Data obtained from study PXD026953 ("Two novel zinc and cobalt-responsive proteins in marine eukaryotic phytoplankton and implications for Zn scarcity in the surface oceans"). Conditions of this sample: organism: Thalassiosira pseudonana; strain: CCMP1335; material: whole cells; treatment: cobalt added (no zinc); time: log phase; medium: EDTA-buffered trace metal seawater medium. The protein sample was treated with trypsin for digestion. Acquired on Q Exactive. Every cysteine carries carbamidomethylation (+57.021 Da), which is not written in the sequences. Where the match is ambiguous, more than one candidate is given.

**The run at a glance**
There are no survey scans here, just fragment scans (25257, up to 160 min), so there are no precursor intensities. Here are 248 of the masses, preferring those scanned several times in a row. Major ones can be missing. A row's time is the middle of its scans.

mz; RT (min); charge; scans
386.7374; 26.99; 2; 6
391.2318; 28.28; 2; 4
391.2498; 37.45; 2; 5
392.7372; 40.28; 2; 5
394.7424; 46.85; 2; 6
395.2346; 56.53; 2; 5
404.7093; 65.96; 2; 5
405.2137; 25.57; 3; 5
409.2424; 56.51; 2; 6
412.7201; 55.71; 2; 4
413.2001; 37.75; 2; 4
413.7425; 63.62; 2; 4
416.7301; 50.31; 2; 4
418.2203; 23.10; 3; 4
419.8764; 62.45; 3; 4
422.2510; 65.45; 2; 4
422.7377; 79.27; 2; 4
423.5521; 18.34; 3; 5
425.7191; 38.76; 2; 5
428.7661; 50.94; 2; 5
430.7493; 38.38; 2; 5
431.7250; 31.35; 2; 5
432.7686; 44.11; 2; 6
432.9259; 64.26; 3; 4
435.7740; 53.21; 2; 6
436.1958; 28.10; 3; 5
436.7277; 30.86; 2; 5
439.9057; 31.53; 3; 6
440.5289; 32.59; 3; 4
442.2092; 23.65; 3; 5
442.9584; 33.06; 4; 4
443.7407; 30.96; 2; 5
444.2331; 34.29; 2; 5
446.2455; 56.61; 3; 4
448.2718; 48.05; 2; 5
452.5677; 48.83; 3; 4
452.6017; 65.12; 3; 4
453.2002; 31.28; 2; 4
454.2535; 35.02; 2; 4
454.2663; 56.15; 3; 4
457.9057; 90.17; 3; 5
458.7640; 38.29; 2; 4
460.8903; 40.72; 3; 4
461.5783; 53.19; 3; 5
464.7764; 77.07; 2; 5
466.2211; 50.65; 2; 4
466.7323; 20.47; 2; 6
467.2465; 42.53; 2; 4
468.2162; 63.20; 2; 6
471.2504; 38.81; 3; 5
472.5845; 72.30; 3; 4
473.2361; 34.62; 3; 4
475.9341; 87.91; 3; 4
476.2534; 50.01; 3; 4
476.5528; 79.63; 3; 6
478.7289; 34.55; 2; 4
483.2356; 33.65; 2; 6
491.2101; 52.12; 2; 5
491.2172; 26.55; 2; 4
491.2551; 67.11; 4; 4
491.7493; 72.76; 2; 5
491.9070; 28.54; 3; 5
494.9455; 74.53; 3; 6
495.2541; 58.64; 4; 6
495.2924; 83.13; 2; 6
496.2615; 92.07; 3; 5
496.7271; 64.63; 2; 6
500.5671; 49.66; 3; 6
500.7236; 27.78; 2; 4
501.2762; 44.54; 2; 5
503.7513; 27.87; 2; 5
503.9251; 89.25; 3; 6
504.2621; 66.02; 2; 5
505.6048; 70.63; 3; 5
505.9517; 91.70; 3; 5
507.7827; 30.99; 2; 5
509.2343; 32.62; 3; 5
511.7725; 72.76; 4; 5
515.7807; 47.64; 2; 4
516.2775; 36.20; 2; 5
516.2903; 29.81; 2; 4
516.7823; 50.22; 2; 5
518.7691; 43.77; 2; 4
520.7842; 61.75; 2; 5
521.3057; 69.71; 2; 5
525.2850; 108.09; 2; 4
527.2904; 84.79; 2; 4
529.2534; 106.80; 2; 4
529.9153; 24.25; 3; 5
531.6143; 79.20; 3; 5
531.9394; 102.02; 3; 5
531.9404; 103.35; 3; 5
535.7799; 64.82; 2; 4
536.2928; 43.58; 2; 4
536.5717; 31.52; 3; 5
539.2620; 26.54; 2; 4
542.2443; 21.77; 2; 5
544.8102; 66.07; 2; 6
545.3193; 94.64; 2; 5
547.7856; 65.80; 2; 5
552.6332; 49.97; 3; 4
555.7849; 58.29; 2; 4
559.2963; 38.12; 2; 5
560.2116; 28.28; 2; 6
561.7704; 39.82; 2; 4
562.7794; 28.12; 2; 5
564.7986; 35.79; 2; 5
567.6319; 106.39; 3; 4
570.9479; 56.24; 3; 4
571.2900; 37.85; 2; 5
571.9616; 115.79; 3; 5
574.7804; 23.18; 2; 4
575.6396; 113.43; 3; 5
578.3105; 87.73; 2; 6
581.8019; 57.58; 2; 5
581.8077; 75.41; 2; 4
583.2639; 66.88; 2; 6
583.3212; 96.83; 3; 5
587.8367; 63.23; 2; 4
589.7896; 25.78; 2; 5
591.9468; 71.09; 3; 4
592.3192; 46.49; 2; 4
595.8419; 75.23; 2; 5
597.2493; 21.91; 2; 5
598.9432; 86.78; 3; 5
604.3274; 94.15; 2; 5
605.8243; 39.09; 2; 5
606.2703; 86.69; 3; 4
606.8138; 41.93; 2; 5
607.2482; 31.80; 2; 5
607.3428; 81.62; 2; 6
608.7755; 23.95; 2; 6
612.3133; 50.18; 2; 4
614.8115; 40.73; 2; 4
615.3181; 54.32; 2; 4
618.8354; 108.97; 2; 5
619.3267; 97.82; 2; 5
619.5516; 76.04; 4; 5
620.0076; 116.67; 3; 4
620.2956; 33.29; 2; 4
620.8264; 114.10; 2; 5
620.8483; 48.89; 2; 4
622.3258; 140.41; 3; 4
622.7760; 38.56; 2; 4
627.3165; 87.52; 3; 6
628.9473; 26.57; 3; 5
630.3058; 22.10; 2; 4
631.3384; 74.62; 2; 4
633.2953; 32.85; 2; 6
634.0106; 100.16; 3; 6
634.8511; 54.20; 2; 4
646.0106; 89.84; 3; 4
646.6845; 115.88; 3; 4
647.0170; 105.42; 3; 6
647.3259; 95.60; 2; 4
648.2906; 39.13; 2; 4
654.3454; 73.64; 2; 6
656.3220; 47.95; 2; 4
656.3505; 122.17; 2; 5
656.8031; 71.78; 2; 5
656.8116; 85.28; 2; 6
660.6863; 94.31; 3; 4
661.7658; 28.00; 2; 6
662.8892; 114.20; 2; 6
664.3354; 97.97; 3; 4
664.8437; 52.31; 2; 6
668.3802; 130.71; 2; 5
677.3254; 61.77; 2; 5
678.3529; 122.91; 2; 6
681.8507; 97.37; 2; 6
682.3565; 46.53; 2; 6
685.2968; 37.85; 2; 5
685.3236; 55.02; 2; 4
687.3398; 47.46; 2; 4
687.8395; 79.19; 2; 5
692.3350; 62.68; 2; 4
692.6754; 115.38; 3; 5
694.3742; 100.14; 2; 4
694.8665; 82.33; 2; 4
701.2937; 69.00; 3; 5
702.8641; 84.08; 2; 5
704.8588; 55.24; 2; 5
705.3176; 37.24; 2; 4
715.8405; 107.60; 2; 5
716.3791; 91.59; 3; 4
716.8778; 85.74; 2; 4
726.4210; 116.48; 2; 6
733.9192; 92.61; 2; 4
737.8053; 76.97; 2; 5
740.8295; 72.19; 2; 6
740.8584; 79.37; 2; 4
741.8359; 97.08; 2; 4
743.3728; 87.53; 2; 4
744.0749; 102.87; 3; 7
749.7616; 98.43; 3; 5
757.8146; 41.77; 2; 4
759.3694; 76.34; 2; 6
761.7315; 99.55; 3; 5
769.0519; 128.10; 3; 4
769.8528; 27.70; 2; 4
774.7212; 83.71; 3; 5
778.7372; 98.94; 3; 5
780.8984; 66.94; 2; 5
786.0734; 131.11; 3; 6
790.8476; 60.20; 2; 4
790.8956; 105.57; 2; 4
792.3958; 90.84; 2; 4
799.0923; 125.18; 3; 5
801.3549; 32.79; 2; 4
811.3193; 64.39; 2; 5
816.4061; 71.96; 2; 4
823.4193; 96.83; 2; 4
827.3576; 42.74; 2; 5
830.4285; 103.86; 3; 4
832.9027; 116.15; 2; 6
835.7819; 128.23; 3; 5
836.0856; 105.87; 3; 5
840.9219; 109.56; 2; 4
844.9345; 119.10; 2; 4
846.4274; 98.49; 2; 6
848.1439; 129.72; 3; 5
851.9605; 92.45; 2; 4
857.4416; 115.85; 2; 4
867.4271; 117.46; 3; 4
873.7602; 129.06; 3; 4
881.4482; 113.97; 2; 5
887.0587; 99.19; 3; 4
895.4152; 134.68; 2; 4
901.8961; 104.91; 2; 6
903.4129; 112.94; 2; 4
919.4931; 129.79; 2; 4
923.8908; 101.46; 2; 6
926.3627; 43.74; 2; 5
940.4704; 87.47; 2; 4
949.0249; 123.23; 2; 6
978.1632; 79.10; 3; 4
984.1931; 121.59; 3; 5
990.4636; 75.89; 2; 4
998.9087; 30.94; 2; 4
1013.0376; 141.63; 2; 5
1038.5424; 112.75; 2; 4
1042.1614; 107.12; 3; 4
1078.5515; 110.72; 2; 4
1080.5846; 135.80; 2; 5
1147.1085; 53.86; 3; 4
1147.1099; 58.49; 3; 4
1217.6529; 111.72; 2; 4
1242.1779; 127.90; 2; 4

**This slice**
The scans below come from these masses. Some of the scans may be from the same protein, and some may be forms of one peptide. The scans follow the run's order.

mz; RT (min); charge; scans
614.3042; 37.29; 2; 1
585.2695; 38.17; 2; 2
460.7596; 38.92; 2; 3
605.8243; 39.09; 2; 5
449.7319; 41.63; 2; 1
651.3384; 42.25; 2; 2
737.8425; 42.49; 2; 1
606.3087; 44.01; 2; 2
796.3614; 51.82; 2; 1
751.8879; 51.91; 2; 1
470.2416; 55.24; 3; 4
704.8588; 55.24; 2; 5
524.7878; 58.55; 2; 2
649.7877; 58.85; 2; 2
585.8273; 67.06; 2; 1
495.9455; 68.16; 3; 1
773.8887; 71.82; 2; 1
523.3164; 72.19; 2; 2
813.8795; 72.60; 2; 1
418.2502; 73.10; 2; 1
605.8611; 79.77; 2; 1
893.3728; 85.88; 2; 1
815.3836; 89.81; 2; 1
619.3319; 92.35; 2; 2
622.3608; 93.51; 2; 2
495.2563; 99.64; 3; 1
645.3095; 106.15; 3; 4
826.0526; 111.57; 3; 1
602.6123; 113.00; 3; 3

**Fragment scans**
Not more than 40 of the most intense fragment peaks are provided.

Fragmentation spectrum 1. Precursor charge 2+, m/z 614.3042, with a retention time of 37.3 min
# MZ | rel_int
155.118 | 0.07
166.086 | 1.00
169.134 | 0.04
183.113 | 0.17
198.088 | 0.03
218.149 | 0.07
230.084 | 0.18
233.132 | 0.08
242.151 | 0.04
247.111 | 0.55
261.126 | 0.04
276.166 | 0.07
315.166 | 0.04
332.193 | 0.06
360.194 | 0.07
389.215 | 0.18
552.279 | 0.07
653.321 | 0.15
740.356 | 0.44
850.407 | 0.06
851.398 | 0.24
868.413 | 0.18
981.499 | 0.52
Top hit: VM(ox)LQSTYGNAK, 99%
Protein: Mitochondrial carrier protein (THAPSDRAFT_38890, B8CGK8, Thalassiosira pseudonana)
Ions assigned: b2-CH4SO at 183.11, y2 at 218.15, int(M(ox)L-CO) at 233.13, int(LQ) at 242.15, b2 at 247.11, int(M(ox)L) at 261.13, y3-NH3 at 315.17, y3 at 332.19, b3 at 360.19, y4 at 389.22, y5 at 552.28, y6 at 653.32, y7 at 740.36, y8-H2O at 850.41, y8 at 868.41, y9 at 981.50

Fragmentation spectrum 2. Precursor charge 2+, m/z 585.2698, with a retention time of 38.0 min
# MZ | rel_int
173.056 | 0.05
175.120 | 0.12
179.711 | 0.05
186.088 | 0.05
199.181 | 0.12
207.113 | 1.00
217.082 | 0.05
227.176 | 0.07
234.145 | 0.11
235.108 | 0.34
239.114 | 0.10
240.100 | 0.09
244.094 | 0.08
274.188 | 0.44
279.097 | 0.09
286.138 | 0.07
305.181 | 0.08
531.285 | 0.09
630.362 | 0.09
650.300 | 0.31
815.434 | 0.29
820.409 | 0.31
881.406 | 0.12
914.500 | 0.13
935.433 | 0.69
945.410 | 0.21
Top hit: AYDGLDTEASK, 99%
Protein: Uncharacterized protein (THAPSDRAFT_27208, B8BVF1, Thalassiosira pseudonana)
Ions assigned: int(DG) at 173.06, a2 at 207.11, int(DT) at 217.08, y2 at 234.15, b2 at 235.11, int(YD) at 279.10, int(DGL) at 286.14, y3 at 305.18, y6 at 650.30, y8 at 820.41, y9 at 935.43

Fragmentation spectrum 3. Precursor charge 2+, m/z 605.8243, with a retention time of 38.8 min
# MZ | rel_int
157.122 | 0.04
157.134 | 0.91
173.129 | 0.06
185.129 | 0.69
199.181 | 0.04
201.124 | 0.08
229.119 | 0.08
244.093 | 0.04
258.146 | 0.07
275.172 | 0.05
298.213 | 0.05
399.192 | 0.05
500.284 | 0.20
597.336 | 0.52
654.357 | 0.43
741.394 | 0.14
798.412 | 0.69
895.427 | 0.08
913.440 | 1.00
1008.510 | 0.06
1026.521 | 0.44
Top hit: ALIDGSGPPQQK, 99%
Protein: Mitochondrial carrier protein (THAPSDRAFT_38890, B8CGK8, Thalassiosira pseudonana)
Ions assigned: a2 at 157.13, b2 at 185.13, int(ID-CO) at 201.12, int(ID) at 229.12, y2-NH3 at 258.15, y2 at 275.17, b3 at 298.21, y4 at 500.28, y5 at 597.34, y6 at 654.36, y7 at 741.39, y8 at 798.41, y9-H2O at 895.43, y9 at 913.44, y10-H2O at 1008.51, y10 at 1026.52

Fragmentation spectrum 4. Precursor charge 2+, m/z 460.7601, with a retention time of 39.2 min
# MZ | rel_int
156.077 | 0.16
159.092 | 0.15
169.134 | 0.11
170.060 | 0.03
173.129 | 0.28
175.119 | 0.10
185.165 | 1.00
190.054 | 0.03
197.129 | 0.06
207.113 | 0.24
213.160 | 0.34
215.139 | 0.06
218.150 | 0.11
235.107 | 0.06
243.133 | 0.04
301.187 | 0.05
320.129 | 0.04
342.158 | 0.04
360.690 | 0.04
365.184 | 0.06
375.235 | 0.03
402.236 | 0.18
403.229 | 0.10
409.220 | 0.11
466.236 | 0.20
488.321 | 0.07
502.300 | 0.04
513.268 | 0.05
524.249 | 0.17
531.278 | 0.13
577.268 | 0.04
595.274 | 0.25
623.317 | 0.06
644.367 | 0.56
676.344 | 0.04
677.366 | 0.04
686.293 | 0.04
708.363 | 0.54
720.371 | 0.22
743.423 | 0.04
Top hit: LVIETM(ox)AK, 90%
Protein: Uncharacterized protein (THAPSDRAFT_27208, B8BVF1, Thalassiosira pseudonana)
Ions assigned: a2 at 185.17, b2 at 213.16, int(IE-CO) at 215.14, y2 at 218.15, int(IE) at 243.13, y3-CH4SO at 301.19, int(TM(ox)A) at 320.13, y3 at 365.18, y4-CH4SO at 402.24, y4 at 466.24, y5-CH4SO at 531.28, y5-H2O at 577.27, y5 at 595.27, y6-CH4SO at 644.37, y6 at 708.36

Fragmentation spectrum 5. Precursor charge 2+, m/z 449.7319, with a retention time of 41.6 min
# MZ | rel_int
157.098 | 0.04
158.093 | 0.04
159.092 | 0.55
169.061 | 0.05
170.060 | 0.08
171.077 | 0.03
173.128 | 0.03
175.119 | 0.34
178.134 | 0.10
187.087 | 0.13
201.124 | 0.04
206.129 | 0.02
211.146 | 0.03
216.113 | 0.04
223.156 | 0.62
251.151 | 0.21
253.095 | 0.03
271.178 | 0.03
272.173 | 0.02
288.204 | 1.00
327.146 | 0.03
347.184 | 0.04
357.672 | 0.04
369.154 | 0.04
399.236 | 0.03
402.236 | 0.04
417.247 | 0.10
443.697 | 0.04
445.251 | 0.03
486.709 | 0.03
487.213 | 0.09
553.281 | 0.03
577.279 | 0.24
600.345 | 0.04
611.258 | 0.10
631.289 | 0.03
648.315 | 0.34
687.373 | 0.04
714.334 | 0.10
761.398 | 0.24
Top hit: HINMDLR, 90%
Protein: RL9, ribosomal protein 9 (RL9, B8BVQ0, Thalassiosira pseudonana)
Ions assigned: y1-NH3 at 158.09, y1 at 175.12, a2 at 223.16, b2 at 251.15, y2-NH3 at 271.18, y2 at 288.20, b3-H2O at 347.18, b5 at 611.26, y5-NH3 at 631.29, y5 at 648.32, y6 at 761.40

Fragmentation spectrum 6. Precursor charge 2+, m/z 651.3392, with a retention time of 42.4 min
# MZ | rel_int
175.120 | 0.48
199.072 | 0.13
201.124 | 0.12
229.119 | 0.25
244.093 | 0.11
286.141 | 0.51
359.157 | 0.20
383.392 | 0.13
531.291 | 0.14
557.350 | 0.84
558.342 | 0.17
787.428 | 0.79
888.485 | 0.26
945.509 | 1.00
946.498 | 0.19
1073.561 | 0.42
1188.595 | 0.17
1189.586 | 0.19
Top hit: no reliable match

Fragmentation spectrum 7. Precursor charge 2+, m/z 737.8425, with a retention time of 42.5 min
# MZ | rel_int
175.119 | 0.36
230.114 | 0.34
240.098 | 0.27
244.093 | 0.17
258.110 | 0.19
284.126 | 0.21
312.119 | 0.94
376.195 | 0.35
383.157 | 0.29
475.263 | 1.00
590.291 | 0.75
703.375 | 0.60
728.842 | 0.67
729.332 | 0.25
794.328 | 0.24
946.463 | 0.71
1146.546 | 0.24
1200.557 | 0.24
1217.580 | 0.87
Top hit: QEAAENELDVSNR, 99%
Protein: Sulfolipid biosynthesis protein (SQDB1, B8C7K5, Thalassiosira pseudonana)
Ions assigned: y1 at 175.12, a2 at 230.11, b2-H2O at 240.10, int(EN) at 244.09, b2 at 258.11, b3-NH3 at 312.12, y3 at 376.20, b4-NH3 at 383.16, y4 at 475.26, y5 at 590.29, y6 at 703.38, prec-H2O++ at 728.84, prec-NH3++ at 729.33, y8 at 946.46, y10 at 1146.55, y11-NH3 at 1200.56, y11 at 1217.58

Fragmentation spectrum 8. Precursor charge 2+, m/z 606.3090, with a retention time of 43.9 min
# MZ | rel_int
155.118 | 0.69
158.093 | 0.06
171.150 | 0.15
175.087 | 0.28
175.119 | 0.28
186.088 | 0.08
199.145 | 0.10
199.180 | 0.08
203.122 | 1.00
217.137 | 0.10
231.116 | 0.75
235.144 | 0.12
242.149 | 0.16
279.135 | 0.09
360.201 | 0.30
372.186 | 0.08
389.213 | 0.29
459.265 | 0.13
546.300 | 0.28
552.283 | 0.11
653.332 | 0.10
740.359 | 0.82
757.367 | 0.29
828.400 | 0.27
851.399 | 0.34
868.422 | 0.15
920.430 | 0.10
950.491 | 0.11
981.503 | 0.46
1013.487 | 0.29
Against scan 1, this peptide measures about 15.99 Da lighter. The peaks in common include scan 1's y4, y5, y6, y7, y8 and y9. Moved by the same mass: that scan's b2 to 231.12.
Top hit: VMLQSTYGNAK, 99%
Protein: Mitochondrial carrier protein (THAPSDRAFT_38890, B8CGK8, Thalassiosira pseudonana)
Ions assigned: int(NA-CO) at 158.09, int(NA) at 186.09, a2 at 203.12, b2 at 231.12, int(LQ) at 242.15, y4-NH3 at 372.19, y4 at 389.21, y5 at 552.28, y6 at 653.33, y7 at 740.36, y8-NH3 at 851.40, y8 at 868.42, y9 at 981.50

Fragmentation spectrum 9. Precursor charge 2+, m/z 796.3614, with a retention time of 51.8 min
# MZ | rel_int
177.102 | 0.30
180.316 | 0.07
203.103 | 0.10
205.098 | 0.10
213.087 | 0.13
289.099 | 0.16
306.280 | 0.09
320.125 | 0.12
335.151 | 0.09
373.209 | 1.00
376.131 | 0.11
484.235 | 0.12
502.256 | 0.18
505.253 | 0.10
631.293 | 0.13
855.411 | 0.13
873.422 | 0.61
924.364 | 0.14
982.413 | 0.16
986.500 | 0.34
Top hit: ETSCQIEIEEPEK, 90%
Protein: Uncharacterized protein (THAPSDRAFT_5419, B8C2V6, Thalassiosira pseudonana)
Ions assigned: a2 at 203.10, b2-H2O at 213.09, int(CQ) at 289.10, y3 at 373.21, int(SCQ) at 376.13, y4 at 502.26, y5 at 631.29, y7-H2O at 855.41, y7 at 873.42, y8 at 986.50

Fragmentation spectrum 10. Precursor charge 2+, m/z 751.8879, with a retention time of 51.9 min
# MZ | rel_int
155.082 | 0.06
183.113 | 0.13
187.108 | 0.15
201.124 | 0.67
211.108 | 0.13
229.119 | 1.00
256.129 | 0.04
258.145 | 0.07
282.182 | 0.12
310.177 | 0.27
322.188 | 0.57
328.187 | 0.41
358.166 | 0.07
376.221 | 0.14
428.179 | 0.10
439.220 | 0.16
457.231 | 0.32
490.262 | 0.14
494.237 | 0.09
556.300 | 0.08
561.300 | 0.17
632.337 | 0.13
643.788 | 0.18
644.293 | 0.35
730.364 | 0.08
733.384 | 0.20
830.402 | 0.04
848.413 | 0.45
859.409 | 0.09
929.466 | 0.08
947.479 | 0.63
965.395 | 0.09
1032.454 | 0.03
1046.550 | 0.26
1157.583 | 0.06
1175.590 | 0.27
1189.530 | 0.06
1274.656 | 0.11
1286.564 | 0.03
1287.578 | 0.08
Top hit: EVVEVVDTAANTQK, 99%
Protein: ferredoxin--NADP(+) reductase (THAPSDRAFT_4914, B8C0N7, Thalassiosira pseudonana)
Ions assigned: a2 at 201.12, b2-H2O at 211.11, b2 at 229.12, y2-NH3 at 258.15, b3-H2O at 310.18, b3 at 328.19, y3 at 376.22, b4-H2O at 439.22, b4 at 457.23, y4 at 490.26, b5 at 556.30, y5 at 561.30, y6 at 632.34, y7 at 733.38, y8-H2O at 830.40, y8 at 848.41, y9-H2O at 929.47, y9 at 947.48, y10 at 1046.55, y11-H2O at 1157.58, y11 at 1175.59, y12 at 1274.66

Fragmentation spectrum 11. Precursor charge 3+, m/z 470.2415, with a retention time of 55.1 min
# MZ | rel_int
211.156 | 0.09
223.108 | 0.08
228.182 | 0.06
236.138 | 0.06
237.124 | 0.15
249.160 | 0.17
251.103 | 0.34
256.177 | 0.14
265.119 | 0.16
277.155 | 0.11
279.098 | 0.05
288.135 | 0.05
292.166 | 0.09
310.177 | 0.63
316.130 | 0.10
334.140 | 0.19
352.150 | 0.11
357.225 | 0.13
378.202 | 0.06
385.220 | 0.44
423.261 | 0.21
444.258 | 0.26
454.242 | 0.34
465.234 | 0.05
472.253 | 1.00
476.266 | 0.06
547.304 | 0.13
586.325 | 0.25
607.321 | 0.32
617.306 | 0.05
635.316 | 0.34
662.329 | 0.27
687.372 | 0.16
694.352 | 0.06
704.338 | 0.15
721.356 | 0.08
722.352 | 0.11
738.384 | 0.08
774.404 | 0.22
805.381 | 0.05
Top hit: RVESYSTYIYK, 99%
Protein: Histone H2B (THAPSDRAFT_27352, B8BX20, Thalassiosira pseudonana)
Ions assigned: int(SY-CO) at 223.11, a2 at 228.18, int(TY-CO) at 237.12, int(YI-CO) at 249.16, int(SY) at 251.10, b2 at 256.18, int(TY) at 265.12, int(YI) at 277.16, y2-H2O at 292.17, y2 at 310.18, int(YST-H2O) at 334.14, int(YST) at 352.15, a3 at 357.23, int(TYI) at 378.20, b3 at 385.22, y3 at 423.26, a4 at 444.26, b4-H2O at 454.24, int(STYI) at 465.23, b4 at 472.25, y4 at 586.33, a5 at 607.32, b5-H2O at 617.31, b5 at 635.32, y5 at 687.37, a6 at 694.35, b6-H2O at 704.34, b6 at 722.35, y6 at 774.40, b7-H2O at 805.38

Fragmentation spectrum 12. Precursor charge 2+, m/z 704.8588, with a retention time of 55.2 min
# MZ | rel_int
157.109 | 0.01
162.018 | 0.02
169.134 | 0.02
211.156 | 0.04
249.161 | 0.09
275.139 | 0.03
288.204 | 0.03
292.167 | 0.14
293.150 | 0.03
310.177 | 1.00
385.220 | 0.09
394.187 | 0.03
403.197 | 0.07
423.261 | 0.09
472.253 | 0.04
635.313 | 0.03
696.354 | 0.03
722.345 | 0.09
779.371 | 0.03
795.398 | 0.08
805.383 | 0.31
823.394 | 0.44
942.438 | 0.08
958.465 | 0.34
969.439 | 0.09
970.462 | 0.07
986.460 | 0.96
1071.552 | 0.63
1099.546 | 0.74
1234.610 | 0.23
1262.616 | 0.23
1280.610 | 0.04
The same neutral mass as scan 11, at another charge and at about the same time. The peaks in common include scan 11's b3, b4, b5, b6, y2 and y3.
Top hit: RVESYSTYIYK, 99%
Protein: Histone H2B (THAPSDRAFT_27352, B8BX20, Thalassiosira pseudonana)
Ions assigned: y2-H2O at 292.17, y2-NH3 at 293.15, y2 at 310.18, b3 at 385.22, b7-H2O++ at 403.20, y3 at 423.26, b4 at 472.25, b5 at 635.31, prec-NH3++ at 696.35, b6 at 722.35, a7 at 795.40, b7-H2O at 805.38, b7 at 823.39, a8 at 958.47, b8-NH3 at 969.44, b8 at 986.46, a9 at 1071.55, b9 at 1099.55, y10-H2O at 1234.61, b10 at 1262.62

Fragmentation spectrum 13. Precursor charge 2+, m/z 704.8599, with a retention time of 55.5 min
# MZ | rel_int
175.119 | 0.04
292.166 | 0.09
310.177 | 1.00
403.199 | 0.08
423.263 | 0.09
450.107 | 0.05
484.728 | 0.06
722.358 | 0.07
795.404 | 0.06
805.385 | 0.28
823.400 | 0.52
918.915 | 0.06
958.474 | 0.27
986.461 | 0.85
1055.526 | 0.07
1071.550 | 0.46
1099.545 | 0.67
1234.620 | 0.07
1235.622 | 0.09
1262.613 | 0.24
The same precursor as scan 12 and at about the same time. Shared peaks include scan 12's b6, b7, b8, b9, b10, y2 and y3.
Top hit: RVESYSTYIYK, 99%
Protein: Histone H2B (THAPSDRAFT_27352, B8BX20, Thalassiosira pseudonana)
Ions assigned: y2-H2O at 292.17, y2 at 310.18, b7-H2O++ at 403.20, y3 at 423.26, b8-H2O++ at 484.73, b6 at 722.36, a7 at 795.40, b7-H2O at 805.39, b7 at 823.40, a8 at 958.47, b8 at 986.46, a9 at 1071.55, b9 at 1099.55, y10-H2O at 1234.62, y10-H2O M+1 at 1235.62, b10 at 1262.61

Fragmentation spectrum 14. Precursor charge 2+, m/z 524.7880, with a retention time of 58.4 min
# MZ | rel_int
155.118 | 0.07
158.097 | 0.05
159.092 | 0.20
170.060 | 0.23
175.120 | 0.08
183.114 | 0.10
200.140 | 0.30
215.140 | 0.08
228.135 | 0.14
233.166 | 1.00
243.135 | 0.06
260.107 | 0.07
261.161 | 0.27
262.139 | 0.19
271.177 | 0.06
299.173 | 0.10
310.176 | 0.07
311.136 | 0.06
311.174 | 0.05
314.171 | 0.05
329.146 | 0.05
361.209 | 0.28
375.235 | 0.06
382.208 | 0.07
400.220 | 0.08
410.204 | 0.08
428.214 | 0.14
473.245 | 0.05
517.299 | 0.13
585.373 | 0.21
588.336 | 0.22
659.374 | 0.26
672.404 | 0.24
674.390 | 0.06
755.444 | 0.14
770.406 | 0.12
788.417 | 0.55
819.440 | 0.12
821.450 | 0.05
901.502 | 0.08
Top hit: FIEIIEER, 80% / none of these, 20%
Ions assigned: y1 at 175.12, a2 at 233.17, b2 at 261.16, y5 at 659.37, y6-H2O at 770.41, y6 at 788.42, y7 at 901.50

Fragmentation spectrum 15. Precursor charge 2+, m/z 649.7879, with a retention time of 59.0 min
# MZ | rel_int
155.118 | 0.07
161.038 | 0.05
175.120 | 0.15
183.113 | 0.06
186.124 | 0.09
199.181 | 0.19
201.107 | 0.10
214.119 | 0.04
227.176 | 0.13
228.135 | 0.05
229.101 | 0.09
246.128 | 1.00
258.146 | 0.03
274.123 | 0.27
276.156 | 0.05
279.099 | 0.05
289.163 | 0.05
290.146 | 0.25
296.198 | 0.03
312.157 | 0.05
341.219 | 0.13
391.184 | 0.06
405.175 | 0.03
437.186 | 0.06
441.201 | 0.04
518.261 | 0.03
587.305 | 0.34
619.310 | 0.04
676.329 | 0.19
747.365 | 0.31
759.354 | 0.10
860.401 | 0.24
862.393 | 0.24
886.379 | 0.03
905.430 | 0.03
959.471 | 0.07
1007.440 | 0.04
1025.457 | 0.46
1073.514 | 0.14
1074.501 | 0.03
Top hit: CLYDAGTLDDR, 99%
Protein: WSC domain-containing protein (THAPSDRAFT_23685, B8C6H6, Thalassiosira pseudonana)
Ions assigned: y1 at 175.12, a2 at 246.13, b2 at 274.12, int(YD) at 279.10, y2 at 290.15, y3 at 405.18, b3 at 437.19, y4 at 518.26, y5 at 619.31, y6 at 676.33, y7 at 747.37, y8 at 862.39, y9-H2O at 1007.44, y9 at 1025.46

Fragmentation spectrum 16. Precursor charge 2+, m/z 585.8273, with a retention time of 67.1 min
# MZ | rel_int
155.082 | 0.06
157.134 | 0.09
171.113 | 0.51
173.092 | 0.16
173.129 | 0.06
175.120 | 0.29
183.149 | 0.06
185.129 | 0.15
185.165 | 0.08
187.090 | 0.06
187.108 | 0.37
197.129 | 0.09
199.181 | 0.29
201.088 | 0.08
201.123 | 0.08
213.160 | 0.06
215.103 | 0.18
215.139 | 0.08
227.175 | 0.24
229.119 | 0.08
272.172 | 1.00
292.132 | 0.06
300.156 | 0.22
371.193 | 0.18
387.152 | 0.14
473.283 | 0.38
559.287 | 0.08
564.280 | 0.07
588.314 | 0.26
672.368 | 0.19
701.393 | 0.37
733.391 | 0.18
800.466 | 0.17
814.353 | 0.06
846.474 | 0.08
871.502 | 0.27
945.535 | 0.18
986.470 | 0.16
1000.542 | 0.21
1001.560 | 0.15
Top hit: AVEAVLDQGLR, 99%
Protein: 3-isopropylmalate dehydrogenase (THAPSDRAFT_268875, B8C2I2, Thalassiosira pseudonana)
Ions assigned: b2 at 171.11, y1 at 175.12, b3 at 300.16, b4 at 371.19, y4 at 473.28, y5 at 588.31, y6 at 701.39, y7 at 800.47, y8 at 871.50, y9 at 1000.54

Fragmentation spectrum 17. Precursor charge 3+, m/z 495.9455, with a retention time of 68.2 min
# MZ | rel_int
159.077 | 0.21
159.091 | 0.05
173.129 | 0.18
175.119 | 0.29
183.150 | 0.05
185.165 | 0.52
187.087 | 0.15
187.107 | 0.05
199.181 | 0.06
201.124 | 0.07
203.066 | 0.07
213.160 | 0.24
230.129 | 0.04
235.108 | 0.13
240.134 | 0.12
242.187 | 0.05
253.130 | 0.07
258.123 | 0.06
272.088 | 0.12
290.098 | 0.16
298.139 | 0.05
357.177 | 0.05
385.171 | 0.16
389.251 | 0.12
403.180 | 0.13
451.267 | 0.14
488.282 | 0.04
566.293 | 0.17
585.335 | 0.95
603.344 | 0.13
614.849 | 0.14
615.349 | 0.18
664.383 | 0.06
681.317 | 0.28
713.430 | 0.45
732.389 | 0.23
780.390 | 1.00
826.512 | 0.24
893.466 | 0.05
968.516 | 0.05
Top hit: GTVSDSLIKPLAER, 99%
Protein: Amine oxidase domain-containing protein (THAPSDRAFT_25059, B8CDM7, Thalassiosira pseudonana)
Ions assigned: b2 at 159.08, y1 at 175.12, b3-H2O at 240.13, int(SDS-H2O) at 272.09, int(SDS) at 290.10, int(TVSD) at 403.18, y4 at 488.28, y5 at 585.34, y11++ at 614.85, y11++ M+1 at 615.35, y12++ at 664.38, y6 at 713.43, y7 at 826.51

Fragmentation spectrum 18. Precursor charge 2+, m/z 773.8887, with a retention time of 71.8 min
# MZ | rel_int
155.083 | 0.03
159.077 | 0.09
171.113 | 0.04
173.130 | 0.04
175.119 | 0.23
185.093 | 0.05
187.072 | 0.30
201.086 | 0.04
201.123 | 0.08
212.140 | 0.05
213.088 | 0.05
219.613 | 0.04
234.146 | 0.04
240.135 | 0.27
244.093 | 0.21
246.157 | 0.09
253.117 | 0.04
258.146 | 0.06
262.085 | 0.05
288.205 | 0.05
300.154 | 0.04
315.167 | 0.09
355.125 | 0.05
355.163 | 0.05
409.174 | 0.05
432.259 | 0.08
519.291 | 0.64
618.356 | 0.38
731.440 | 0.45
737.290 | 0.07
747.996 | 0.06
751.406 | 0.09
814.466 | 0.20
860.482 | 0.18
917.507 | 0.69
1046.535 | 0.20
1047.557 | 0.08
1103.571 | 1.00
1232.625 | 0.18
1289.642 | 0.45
Top hit: GSLGEGEGELVSSVAR, 99%
Protein: Glycerophosphocholine acyltransferase 1 (THAPSDRAFT_24555, B8CAQ3, Thalassiosira pseudonana)
Ions assigned: int(GE-CO) at 159.08, int(LG) at 171.11, int(SL-CO) at 173.13, y1 at 175.12, int(GE) at 187.07, int(SL) at 201.12, b3-H2O at 240.14, int(GEG) at 244.09, y2 at 246.16, b3 at 258.15, int(LGE) at 300.15, b4 at 315.17, y4 at 432.26, y5 at 519.29, y6 at 618.36, y7 at 731.44, y8 at 860.48, y9 at 917.51, y10 at 1046.54, y11 at 1103.57, y12 at 1232.63, y13 at 1289.64

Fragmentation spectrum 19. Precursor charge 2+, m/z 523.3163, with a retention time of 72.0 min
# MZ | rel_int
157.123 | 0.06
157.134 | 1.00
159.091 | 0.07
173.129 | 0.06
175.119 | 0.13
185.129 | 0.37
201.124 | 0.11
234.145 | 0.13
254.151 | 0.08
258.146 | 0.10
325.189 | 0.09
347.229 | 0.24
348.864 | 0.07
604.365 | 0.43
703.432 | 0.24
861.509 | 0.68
Top hit: AISAVGSILSK, 99%
Protein: C2 domain-containing protein (THAPSDRAFT_13877, B8CDF3, Thalassiosira pseudonana)
Ions assigned: a2 at 157.13, int(IS-CO) at 173.13, b2 at 185.13, int(IS) at 201.12, y2 at 234.15, b3-H2O at 254.15, int(SAV) at 258.15, b4-H2O at 325.19, y3 at 347.23, y6 at 604.37, y7 at 703.43, y9 at 861.51

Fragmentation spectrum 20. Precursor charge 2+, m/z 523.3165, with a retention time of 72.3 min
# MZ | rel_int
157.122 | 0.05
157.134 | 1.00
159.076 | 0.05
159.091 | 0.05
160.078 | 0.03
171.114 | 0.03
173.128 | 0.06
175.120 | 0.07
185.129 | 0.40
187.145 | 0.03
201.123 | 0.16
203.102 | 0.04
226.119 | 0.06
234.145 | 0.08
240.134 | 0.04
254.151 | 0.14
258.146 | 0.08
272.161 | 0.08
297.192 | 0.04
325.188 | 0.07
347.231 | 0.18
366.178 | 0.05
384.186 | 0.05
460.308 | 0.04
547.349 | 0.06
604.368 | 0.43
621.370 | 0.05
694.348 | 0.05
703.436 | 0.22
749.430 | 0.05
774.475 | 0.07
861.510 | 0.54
Same precursor as scan 19 and at about the same time. The peaks in common include scan 19's b2, y2, y3, y6, y7 and y9.
Top hit: AISAVGSILSK, 99%
Protein: C2 domain-containing protein (THAPSDRAFT_13877, B8CDF3, Thalassiosira pseudonana)
Ions assigned: a2 at 157.13, int(SA) at 159.08, int(AV) at 171.11, int(IS-CO) at 173.13, b2 at 185.13, int(IS) at 201.12, y2 at 234.15, int(SAV-H2O) at 240.13, b3-H2O at 254.15, int(SAV) at 258.15, b3 at 272.16, b4-H2O at 325.19, y3 at 347.23, y5 at 547.35, y6 at 604.37, y7 at 703.44, y8 at 774.48, y9 at 861.51

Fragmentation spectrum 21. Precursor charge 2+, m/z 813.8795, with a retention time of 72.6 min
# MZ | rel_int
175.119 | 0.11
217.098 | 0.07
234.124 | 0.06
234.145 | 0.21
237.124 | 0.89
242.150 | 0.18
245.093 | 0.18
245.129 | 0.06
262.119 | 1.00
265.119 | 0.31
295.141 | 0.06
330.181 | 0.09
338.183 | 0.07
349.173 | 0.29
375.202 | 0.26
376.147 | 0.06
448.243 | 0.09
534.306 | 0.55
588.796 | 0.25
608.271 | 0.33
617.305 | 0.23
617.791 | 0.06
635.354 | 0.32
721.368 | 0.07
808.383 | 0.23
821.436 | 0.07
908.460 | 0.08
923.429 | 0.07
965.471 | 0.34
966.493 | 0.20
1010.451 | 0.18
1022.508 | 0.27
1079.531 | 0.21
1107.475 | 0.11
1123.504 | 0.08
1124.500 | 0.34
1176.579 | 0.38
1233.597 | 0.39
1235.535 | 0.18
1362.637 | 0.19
Top hit: TYEGPGGGSWTPVYR, 99%
Protein: C2 domain-containing protein (THAPSDRAFT_13877, B8CDF3, Thalassiosira pseudonana)
Ions assigned: y1 at 175.12, a2 at 237.12, b2 at 265.12, y2 at 338.18, b3-H2O at 376.15, y4 at 534.31, y11++ at 588.80, y12++ at 617.31, y5 at 635.35, y6 at 821.44, y7 at 908.46, y8 at 965.47, y9 at 1022.51, y10 at 1079.53, y11 at 1176.58, y12 at 1233.60, y13 at 1362.64

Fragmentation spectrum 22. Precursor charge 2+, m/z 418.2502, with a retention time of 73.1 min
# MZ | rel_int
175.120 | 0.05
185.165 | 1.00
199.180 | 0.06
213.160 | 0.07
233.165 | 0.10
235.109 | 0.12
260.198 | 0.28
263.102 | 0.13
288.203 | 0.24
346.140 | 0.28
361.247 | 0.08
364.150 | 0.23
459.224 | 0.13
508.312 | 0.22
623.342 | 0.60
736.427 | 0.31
Top hit: VIDFTIK, 99%
Protein: ATP synthase subunit delta, chloroplastic (atpD, A0T0P3, Thalassiosira pseudonana)
Ions assigned: a2 at 185.17, b2 at 213.16, int(DF-CO) at 235.11, y2 at 260.20, int(DF) at 263.10, int(DFT-H2O) at 346.14, y3 at 361.25, int(DFT) at 364.15, y4 at 508.31, y5 at 623.34, y6 at 736.43

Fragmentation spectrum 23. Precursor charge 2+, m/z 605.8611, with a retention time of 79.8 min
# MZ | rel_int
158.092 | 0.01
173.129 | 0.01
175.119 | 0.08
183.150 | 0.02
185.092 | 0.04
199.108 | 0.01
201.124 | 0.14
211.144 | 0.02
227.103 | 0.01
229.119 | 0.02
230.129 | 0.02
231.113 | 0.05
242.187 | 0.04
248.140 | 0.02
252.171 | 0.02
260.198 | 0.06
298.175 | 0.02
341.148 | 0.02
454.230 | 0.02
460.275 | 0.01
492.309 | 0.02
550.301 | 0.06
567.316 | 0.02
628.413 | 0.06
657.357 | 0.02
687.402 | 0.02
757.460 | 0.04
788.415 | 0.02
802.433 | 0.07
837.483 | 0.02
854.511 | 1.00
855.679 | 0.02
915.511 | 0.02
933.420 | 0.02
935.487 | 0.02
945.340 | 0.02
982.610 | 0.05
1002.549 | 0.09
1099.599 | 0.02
Top hit: DLKPENLLLR, 98%
Protein: non-specific serine/threonine protein kinase (MLK1, B8C8L4, Thalassiosira pseudonana)
Ions assigned: y1-NH3 at 158.09, y1 at 175.12, int(PE-CO) at 199.11, a2 at 201.12, int(PE) at 227.10, b2 at 229.12, int(LK) at 242.19, int(PEN) at 341.15, int(PENL) at 454.23, int(PENLL) at 567.32, y5 at 628.41, y6 at 757.46, y7-NH3 at 837.48, y7 at 854.51, y8 at 982.61
Likely also present: IPSLDAAGVELK, charge 2, m/z 606.85; its peaks: b2 at 211.14, y2 at 260.20, b3 at 298.18, y7 at 687.40, y8 at 802.43, y9 at 915.51, y10 at 1002.55, y11 at 1099.60

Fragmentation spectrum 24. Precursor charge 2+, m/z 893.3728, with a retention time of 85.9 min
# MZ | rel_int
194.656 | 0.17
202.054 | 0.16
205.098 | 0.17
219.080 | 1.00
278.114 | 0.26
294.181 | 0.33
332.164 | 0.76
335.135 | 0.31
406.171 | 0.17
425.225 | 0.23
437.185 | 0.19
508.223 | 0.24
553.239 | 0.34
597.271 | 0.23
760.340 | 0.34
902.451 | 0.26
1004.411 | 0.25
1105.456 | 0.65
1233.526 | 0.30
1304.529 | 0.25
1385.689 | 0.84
Top hit: none found

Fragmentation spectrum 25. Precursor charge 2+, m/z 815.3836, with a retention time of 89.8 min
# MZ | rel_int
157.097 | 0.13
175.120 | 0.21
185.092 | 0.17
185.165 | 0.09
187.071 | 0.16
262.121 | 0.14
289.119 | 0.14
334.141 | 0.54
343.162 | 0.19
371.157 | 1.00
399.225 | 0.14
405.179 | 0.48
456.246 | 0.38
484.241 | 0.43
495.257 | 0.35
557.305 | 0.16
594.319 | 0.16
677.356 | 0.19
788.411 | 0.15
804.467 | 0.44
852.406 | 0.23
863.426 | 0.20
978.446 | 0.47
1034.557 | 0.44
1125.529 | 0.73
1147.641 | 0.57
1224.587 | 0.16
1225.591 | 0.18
Top hit: DAFAVFDADGSGTISR via the M+1 peak, 99%
Protein: Calmodulin (THAPS_23399, B5YMJ5, Thalassiosira pseudonana)
Ions assigned: y1 at 175.12, b2 at 187.07, b3 at 334.14, b4 at 405.18, y7 at 677.36, y9 at 863.43, y10 at 978.45, y11 at 1125.53, y12 at 1224.59, y12 M+1 at 1225.59

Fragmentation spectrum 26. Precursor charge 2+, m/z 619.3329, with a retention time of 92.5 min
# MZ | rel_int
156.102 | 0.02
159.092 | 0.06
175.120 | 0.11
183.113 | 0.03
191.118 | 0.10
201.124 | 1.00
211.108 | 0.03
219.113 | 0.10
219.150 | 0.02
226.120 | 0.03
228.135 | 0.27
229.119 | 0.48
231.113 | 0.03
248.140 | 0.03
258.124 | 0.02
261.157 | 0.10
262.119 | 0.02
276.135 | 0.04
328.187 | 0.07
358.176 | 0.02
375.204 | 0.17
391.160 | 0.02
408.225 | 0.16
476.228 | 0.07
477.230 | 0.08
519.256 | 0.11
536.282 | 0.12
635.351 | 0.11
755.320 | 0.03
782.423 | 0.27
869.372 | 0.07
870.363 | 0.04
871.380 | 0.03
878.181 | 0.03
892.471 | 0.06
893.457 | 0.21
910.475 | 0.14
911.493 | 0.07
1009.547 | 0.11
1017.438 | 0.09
Top hit: DIVQFVQFNK, 99%
Protein: C2 domain-containing protein (THAPSDRAFT_13877, B8CDF3, Thalassiosira pseudonana)
Ions assigned: a2 at 201.12, b2-H2O at 211.11, int(VQ) at 228.14, b2 at 229.12, int(QF-CO) at 248.14, y2 at 261.16, int(FN) at 262.12, int(QF) at 276.14, b3 at 328.19, int(VQF) at 375.20, y3 at 408.23, y4-NH3 at 519.26, y4 at 536.28, y5 at 635.35, y6 at 782.42, y7-NH3 at 893.46, y7 at 910.48, y8 at 1009.55

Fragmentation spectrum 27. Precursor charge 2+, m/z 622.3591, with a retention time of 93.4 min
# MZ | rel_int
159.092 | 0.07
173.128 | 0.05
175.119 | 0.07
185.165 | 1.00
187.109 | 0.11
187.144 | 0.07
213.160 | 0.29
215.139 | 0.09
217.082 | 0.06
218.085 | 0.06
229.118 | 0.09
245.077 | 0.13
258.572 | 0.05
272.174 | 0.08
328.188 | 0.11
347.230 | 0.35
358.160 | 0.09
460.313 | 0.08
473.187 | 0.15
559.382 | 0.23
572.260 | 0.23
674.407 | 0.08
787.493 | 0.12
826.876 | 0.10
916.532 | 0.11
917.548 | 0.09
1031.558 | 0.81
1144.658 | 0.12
Top hit: VLDEIDVISLK, 99%
Protein: Glycerophosphocholine acyltransferase 1 (THAPSDRAFT_24555, B8CAQ3, Thalassiosira pseudonana)
Ions assigned: a2 at 185.17, b2 at 213.16, int(DE-CO) at 217.08, int(LD) at 229.12, int(DE) at 245.08, b3 at 328.19, y3 at 347.23, int(LDE) at 358.16, y4 at 460.31, int(DEID) at 473.19, y5 at 559.38, y6 at 674.41, y7 at 787.49, y8 at 916.53, y9 at 1031.56, y10 at 1144.66

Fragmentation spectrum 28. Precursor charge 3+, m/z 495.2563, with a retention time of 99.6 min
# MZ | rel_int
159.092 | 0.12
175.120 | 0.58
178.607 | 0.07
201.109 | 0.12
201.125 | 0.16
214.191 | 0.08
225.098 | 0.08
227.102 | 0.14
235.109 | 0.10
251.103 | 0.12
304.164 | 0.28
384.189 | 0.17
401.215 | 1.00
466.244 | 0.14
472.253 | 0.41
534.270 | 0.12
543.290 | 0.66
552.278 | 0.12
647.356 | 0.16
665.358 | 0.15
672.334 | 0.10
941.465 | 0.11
Top hit: DLVHSLFEAAPER, 99%
Protein: Large ribosomal subunit protein bL17c (RK17, B8CAZ9, Thalassiosira pseudonana)
Ions assigned: y1 at 175.12, y3++ at 201.11, a2 at 201.13, int(HS) at 225.10, int(PE) at 227.10, y2 at 304.16, y3-NH3 at 384.19, y3 at 401.22, y4 at 472.25, b5-H2O at 534.27, y5 at 543.29, b5 at 552.28, b6-H2O at 647.36, b6 at 665.36, y6 at 672.33

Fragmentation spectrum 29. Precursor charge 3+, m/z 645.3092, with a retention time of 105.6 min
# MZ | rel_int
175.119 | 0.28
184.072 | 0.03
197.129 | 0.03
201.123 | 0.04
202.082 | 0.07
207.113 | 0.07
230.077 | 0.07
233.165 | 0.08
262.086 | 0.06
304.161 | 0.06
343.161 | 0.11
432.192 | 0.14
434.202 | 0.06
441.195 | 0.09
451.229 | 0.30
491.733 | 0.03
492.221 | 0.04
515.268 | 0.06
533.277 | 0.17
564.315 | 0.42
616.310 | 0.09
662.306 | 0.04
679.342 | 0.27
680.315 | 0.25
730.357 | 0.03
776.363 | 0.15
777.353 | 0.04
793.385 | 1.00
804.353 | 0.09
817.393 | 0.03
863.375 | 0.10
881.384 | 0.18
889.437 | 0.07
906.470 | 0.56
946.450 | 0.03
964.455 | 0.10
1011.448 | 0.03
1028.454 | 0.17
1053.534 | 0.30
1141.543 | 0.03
Top hit: KGM(ox)SIM(ox)NSFINDIFER, 99%
Protein: Histone H2B (THAPSDRAFT_27352, B8BX20, Thalassiosira pseudonana)
Ions assigned: y1 at 175.12, int(NS-H2O) at 184.07, int(SI) at 201.12, int(NS) at 202.08, int(ND) at 230.08, int(M(ox)N) at 262.09, y2 at 304.16, int(IND) at 343.16, b8-H2O++ at 432.19, y3-NH3 at 434.20, b8++ at 441.20, y3 at 451.23, b5-H2O at 515.27, b5 at 533.28, y4 at 564.32, b6-CH4SO at 616.31, b6-H2O at 662.31, y5 at 679.34, b6 at 680.32, b7-CH4SO at 730.36, y6-NH3 at 776.36, y6 at 793.39, b8-CH4SO at 817.39, b8-H2O at 863.38, b8 at 881.38, y7-NH3 at 889.44, y7 at 906.47, b9-CH4SO at 964.46, b9 at 1028.45, y8 at 1053.53, b10 at 1141.54

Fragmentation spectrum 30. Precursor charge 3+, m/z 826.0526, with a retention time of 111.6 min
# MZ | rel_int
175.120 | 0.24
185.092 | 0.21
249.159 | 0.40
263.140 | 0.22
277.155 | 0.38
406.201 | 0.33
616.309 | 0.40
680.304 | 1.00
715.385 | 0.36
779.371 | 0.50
Top hit: LYEVFEEPSYYYLVTEQM(ox)R via the M+1 peak, 90%
Protein: non-specific serine/threonine protein kinase (MLK1, B8C8L4, Thalassiosira pseudonana)
Ions assigned: y1 at 175.12, int(PS) at 185.09, a2 at 249.16, b2 at 277.16, b3 at 406.20, y5-CH4SO at 616.31, y5 at 680.30, y6 at 779.37

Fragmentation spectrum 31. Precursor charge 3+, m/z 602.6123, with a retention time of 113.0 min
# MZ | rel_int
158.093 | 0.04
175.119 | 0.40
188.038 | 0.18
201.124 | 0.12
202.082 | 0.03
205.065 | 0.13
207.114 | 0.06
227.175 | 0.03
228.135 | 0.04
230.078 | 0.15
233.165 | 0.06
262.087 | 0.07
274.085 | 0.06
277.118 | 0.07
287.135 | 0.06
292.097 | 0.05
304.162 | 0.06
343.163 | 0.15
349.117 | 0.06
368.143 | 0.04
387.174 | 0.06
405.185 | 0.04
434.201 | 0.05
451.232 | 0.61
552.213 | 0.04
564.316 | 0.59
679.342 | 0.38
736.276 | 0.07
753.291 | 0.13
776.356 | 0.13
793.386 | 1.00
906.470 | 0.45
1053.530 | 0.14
Against scan 29, the neutral mass is about 128.09 Da lighter. Recurring here: scan 29's y1, y2, y3, y4, y5, y6, y7 and y8. Moved by the same mass: that scan's b5 to 405.19 (b4 here), b6 to 552.21 (b5 here), b8 to 753.29 (b7 here).
Top hit: GM(ox)SIM(ox)NSFINDIFER, 99%
Protein: Histone H2B (THAPSDRAFT_27352, B8BX20, Thalassiosira pseudonana)
Ions assigned: y1-NH3 at 158.09, y1 at 175.12, int(SI) at 201.12, int(NS) at 202.08, b2 at 205.07, int(IN) at 228.14, int(ND) at 230.08, int(M(ox)N) at 262.09, b3-H2O at 274.09, int(FE) at 277.12, y2-NH3 at 287.14, b3 at 292.10, y2 at 304.16, int(IND) at 343.16, int(M(ox)NS) at 349.12, b4-H2O at 387.17, b4 at 405.19, y3-NH3 at 434.20, y3 at 451.23, b5 at 552.21, y4 at 564.32, y5 at 679.34, b7 at 753.29, y6-NH3 at 776.36, y6 at 793.39, y7 at 906.47, y8 at 1053.53

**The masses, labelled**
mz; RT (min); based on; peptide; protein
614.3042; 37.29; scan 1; VM(ox)LQSTYGNAK; Mitochondrial carrier protein (B8CGK8)
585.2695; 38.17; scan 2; AYDGLDTEASK; Uncharacterized protein (B8BVF1)
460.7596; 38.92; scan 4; LVIETM(ox)AK; Uncharacterized protein (B8BVF1)
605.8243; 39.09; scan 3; ALIDGSGPPQQK; Mitochondrial carrier protein (B8CGK8)
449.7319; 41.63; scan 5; HINMDLR; RL9
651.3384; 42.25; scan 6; unknown; -
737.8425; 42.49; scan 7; QEAAENELDVSNR; SQDB1
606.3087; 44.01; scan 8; VMLQSTYGNAK; Mitochondrial carrier protein (B8CGK8)
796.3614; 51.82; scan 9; ETSCQIEIEEPEK; Uncharacterized protein (B8C2V6)
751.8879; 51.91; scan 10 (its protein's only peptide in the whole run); EVVEVVDTAANTQK; ferredoxin--NADP(+) reductase (B8C0N7) (rests on one peptide)
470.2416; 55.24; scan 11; RVESYSTYIYK; Histone H2B (B8BX20)
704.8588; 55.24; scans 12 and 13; RVESYSTYIYK; Histone H2B (B8BX20)
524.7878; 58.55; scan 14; FIEIIEER (uncertain); -
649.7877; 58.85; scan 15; CLYDAGTLDDR; WSC domain-containing protein (B8C6H6)
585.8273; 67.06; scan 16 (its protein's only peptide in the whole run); AVEAVLDQGLR; 3-isopropylmalate dehydrogenase (B8C2I2) (rests on one peptide)
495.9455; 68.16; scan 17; GTVSDSLIKPLAER; Amine oxidase domain-containing protein (B8CDM7)
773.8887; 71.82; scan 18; GSLGEGEGELVSSVAR; Glycerophosphocholine acyltransferase 1 (B8CAQ3)
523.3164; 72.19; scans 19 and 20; AISAVGSILSK; C2 domain-containing protein (B8CDF3)
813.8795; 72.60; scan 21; TYEGPGGGSWTPVYR; C2 domain-containing protein (B8CDF3)
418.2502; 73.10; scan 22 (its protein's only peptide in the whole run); VIDFTIK; atpD (rests on one peptide)
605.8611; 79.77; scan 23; DLKPENLLLR; MLK1
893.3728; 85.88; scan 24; unknown; -
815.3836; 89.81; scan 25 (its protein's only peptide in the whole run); DAFAVFDADGSGTISR via the M+1 peak; Calmodulin (B5YMJ5) (rests on one peptide)
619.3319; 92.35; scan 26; DIVQFVQFNK; C2 domain-containing protein (B8CDF3)
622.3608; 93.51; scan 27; VLDEIDVISLK; Glycerophosphocholine acyltransferase 1 (B8CAQ3)
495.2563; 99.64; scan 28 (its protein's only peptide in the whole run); DLVHSLFEAAPER; RK17 (rests on one peptide)
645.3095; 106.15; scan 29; KGM(ox)SIM(ox)NSFINDIFER; Histone H2B (B8BX20)
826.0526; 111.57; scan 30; LYEVFEEPSYYYLVTEQM(ox)R via the M+1 peak; MLK1
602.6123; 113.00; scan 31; GM(ox)SIM(ox)NSFINDIFER; Histone H2B (B8BX20)

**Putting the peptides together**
- Scans 1, 3 and 8: 2 peptides of Mitochondrial carrier protein (THAPSDRAFT_38890, B8CGK8, Thalassiosira pseudonana). These scans cover residues 213-223 and 275-286 of its 289 residues.
- Scans 2 and 4: 2 peptides of Uncharacterized protein (THAPSDRAFT_27208, B8BVF1, Thalassiosira pseudonana). These scans cover residues 18-28 and 149-156 of its 278 residues.
- Scans 11, 12, 13, 29 and 31: 3 peptides of Histone H2B (THAPSDRAFT_27352, B8BX20, Thalassiosira pseudonana). These scans cover residues 29-39 and 53-68 of its 120 residues.
- Scans 18 and 27: 2 peptides of Glycerophosphocholine acyltransferase 1 (THAPSDRAFT_24555, B8CAQ3, Thalassiosira pseudonana). These scans cover residues 70-80 and 168-183 of its 433 residues.
- Scans 19, 20, 21 and 26: 3 peptides of C2 domain-containing protein (THAPSDRAFT_13877, B8CDF3, Thalassiosira pseudonana). These scans cover residues 10-24, 165-175 and 314-323 of its 360 residues.
- Scans 23 and 30: 2 peptides of non-specific serine/threonine protein kinase (MLK1, B8C8L4, Thalassiosira pseudonana). These scans cover residues 97-115 and 157-166 of its 344 residues.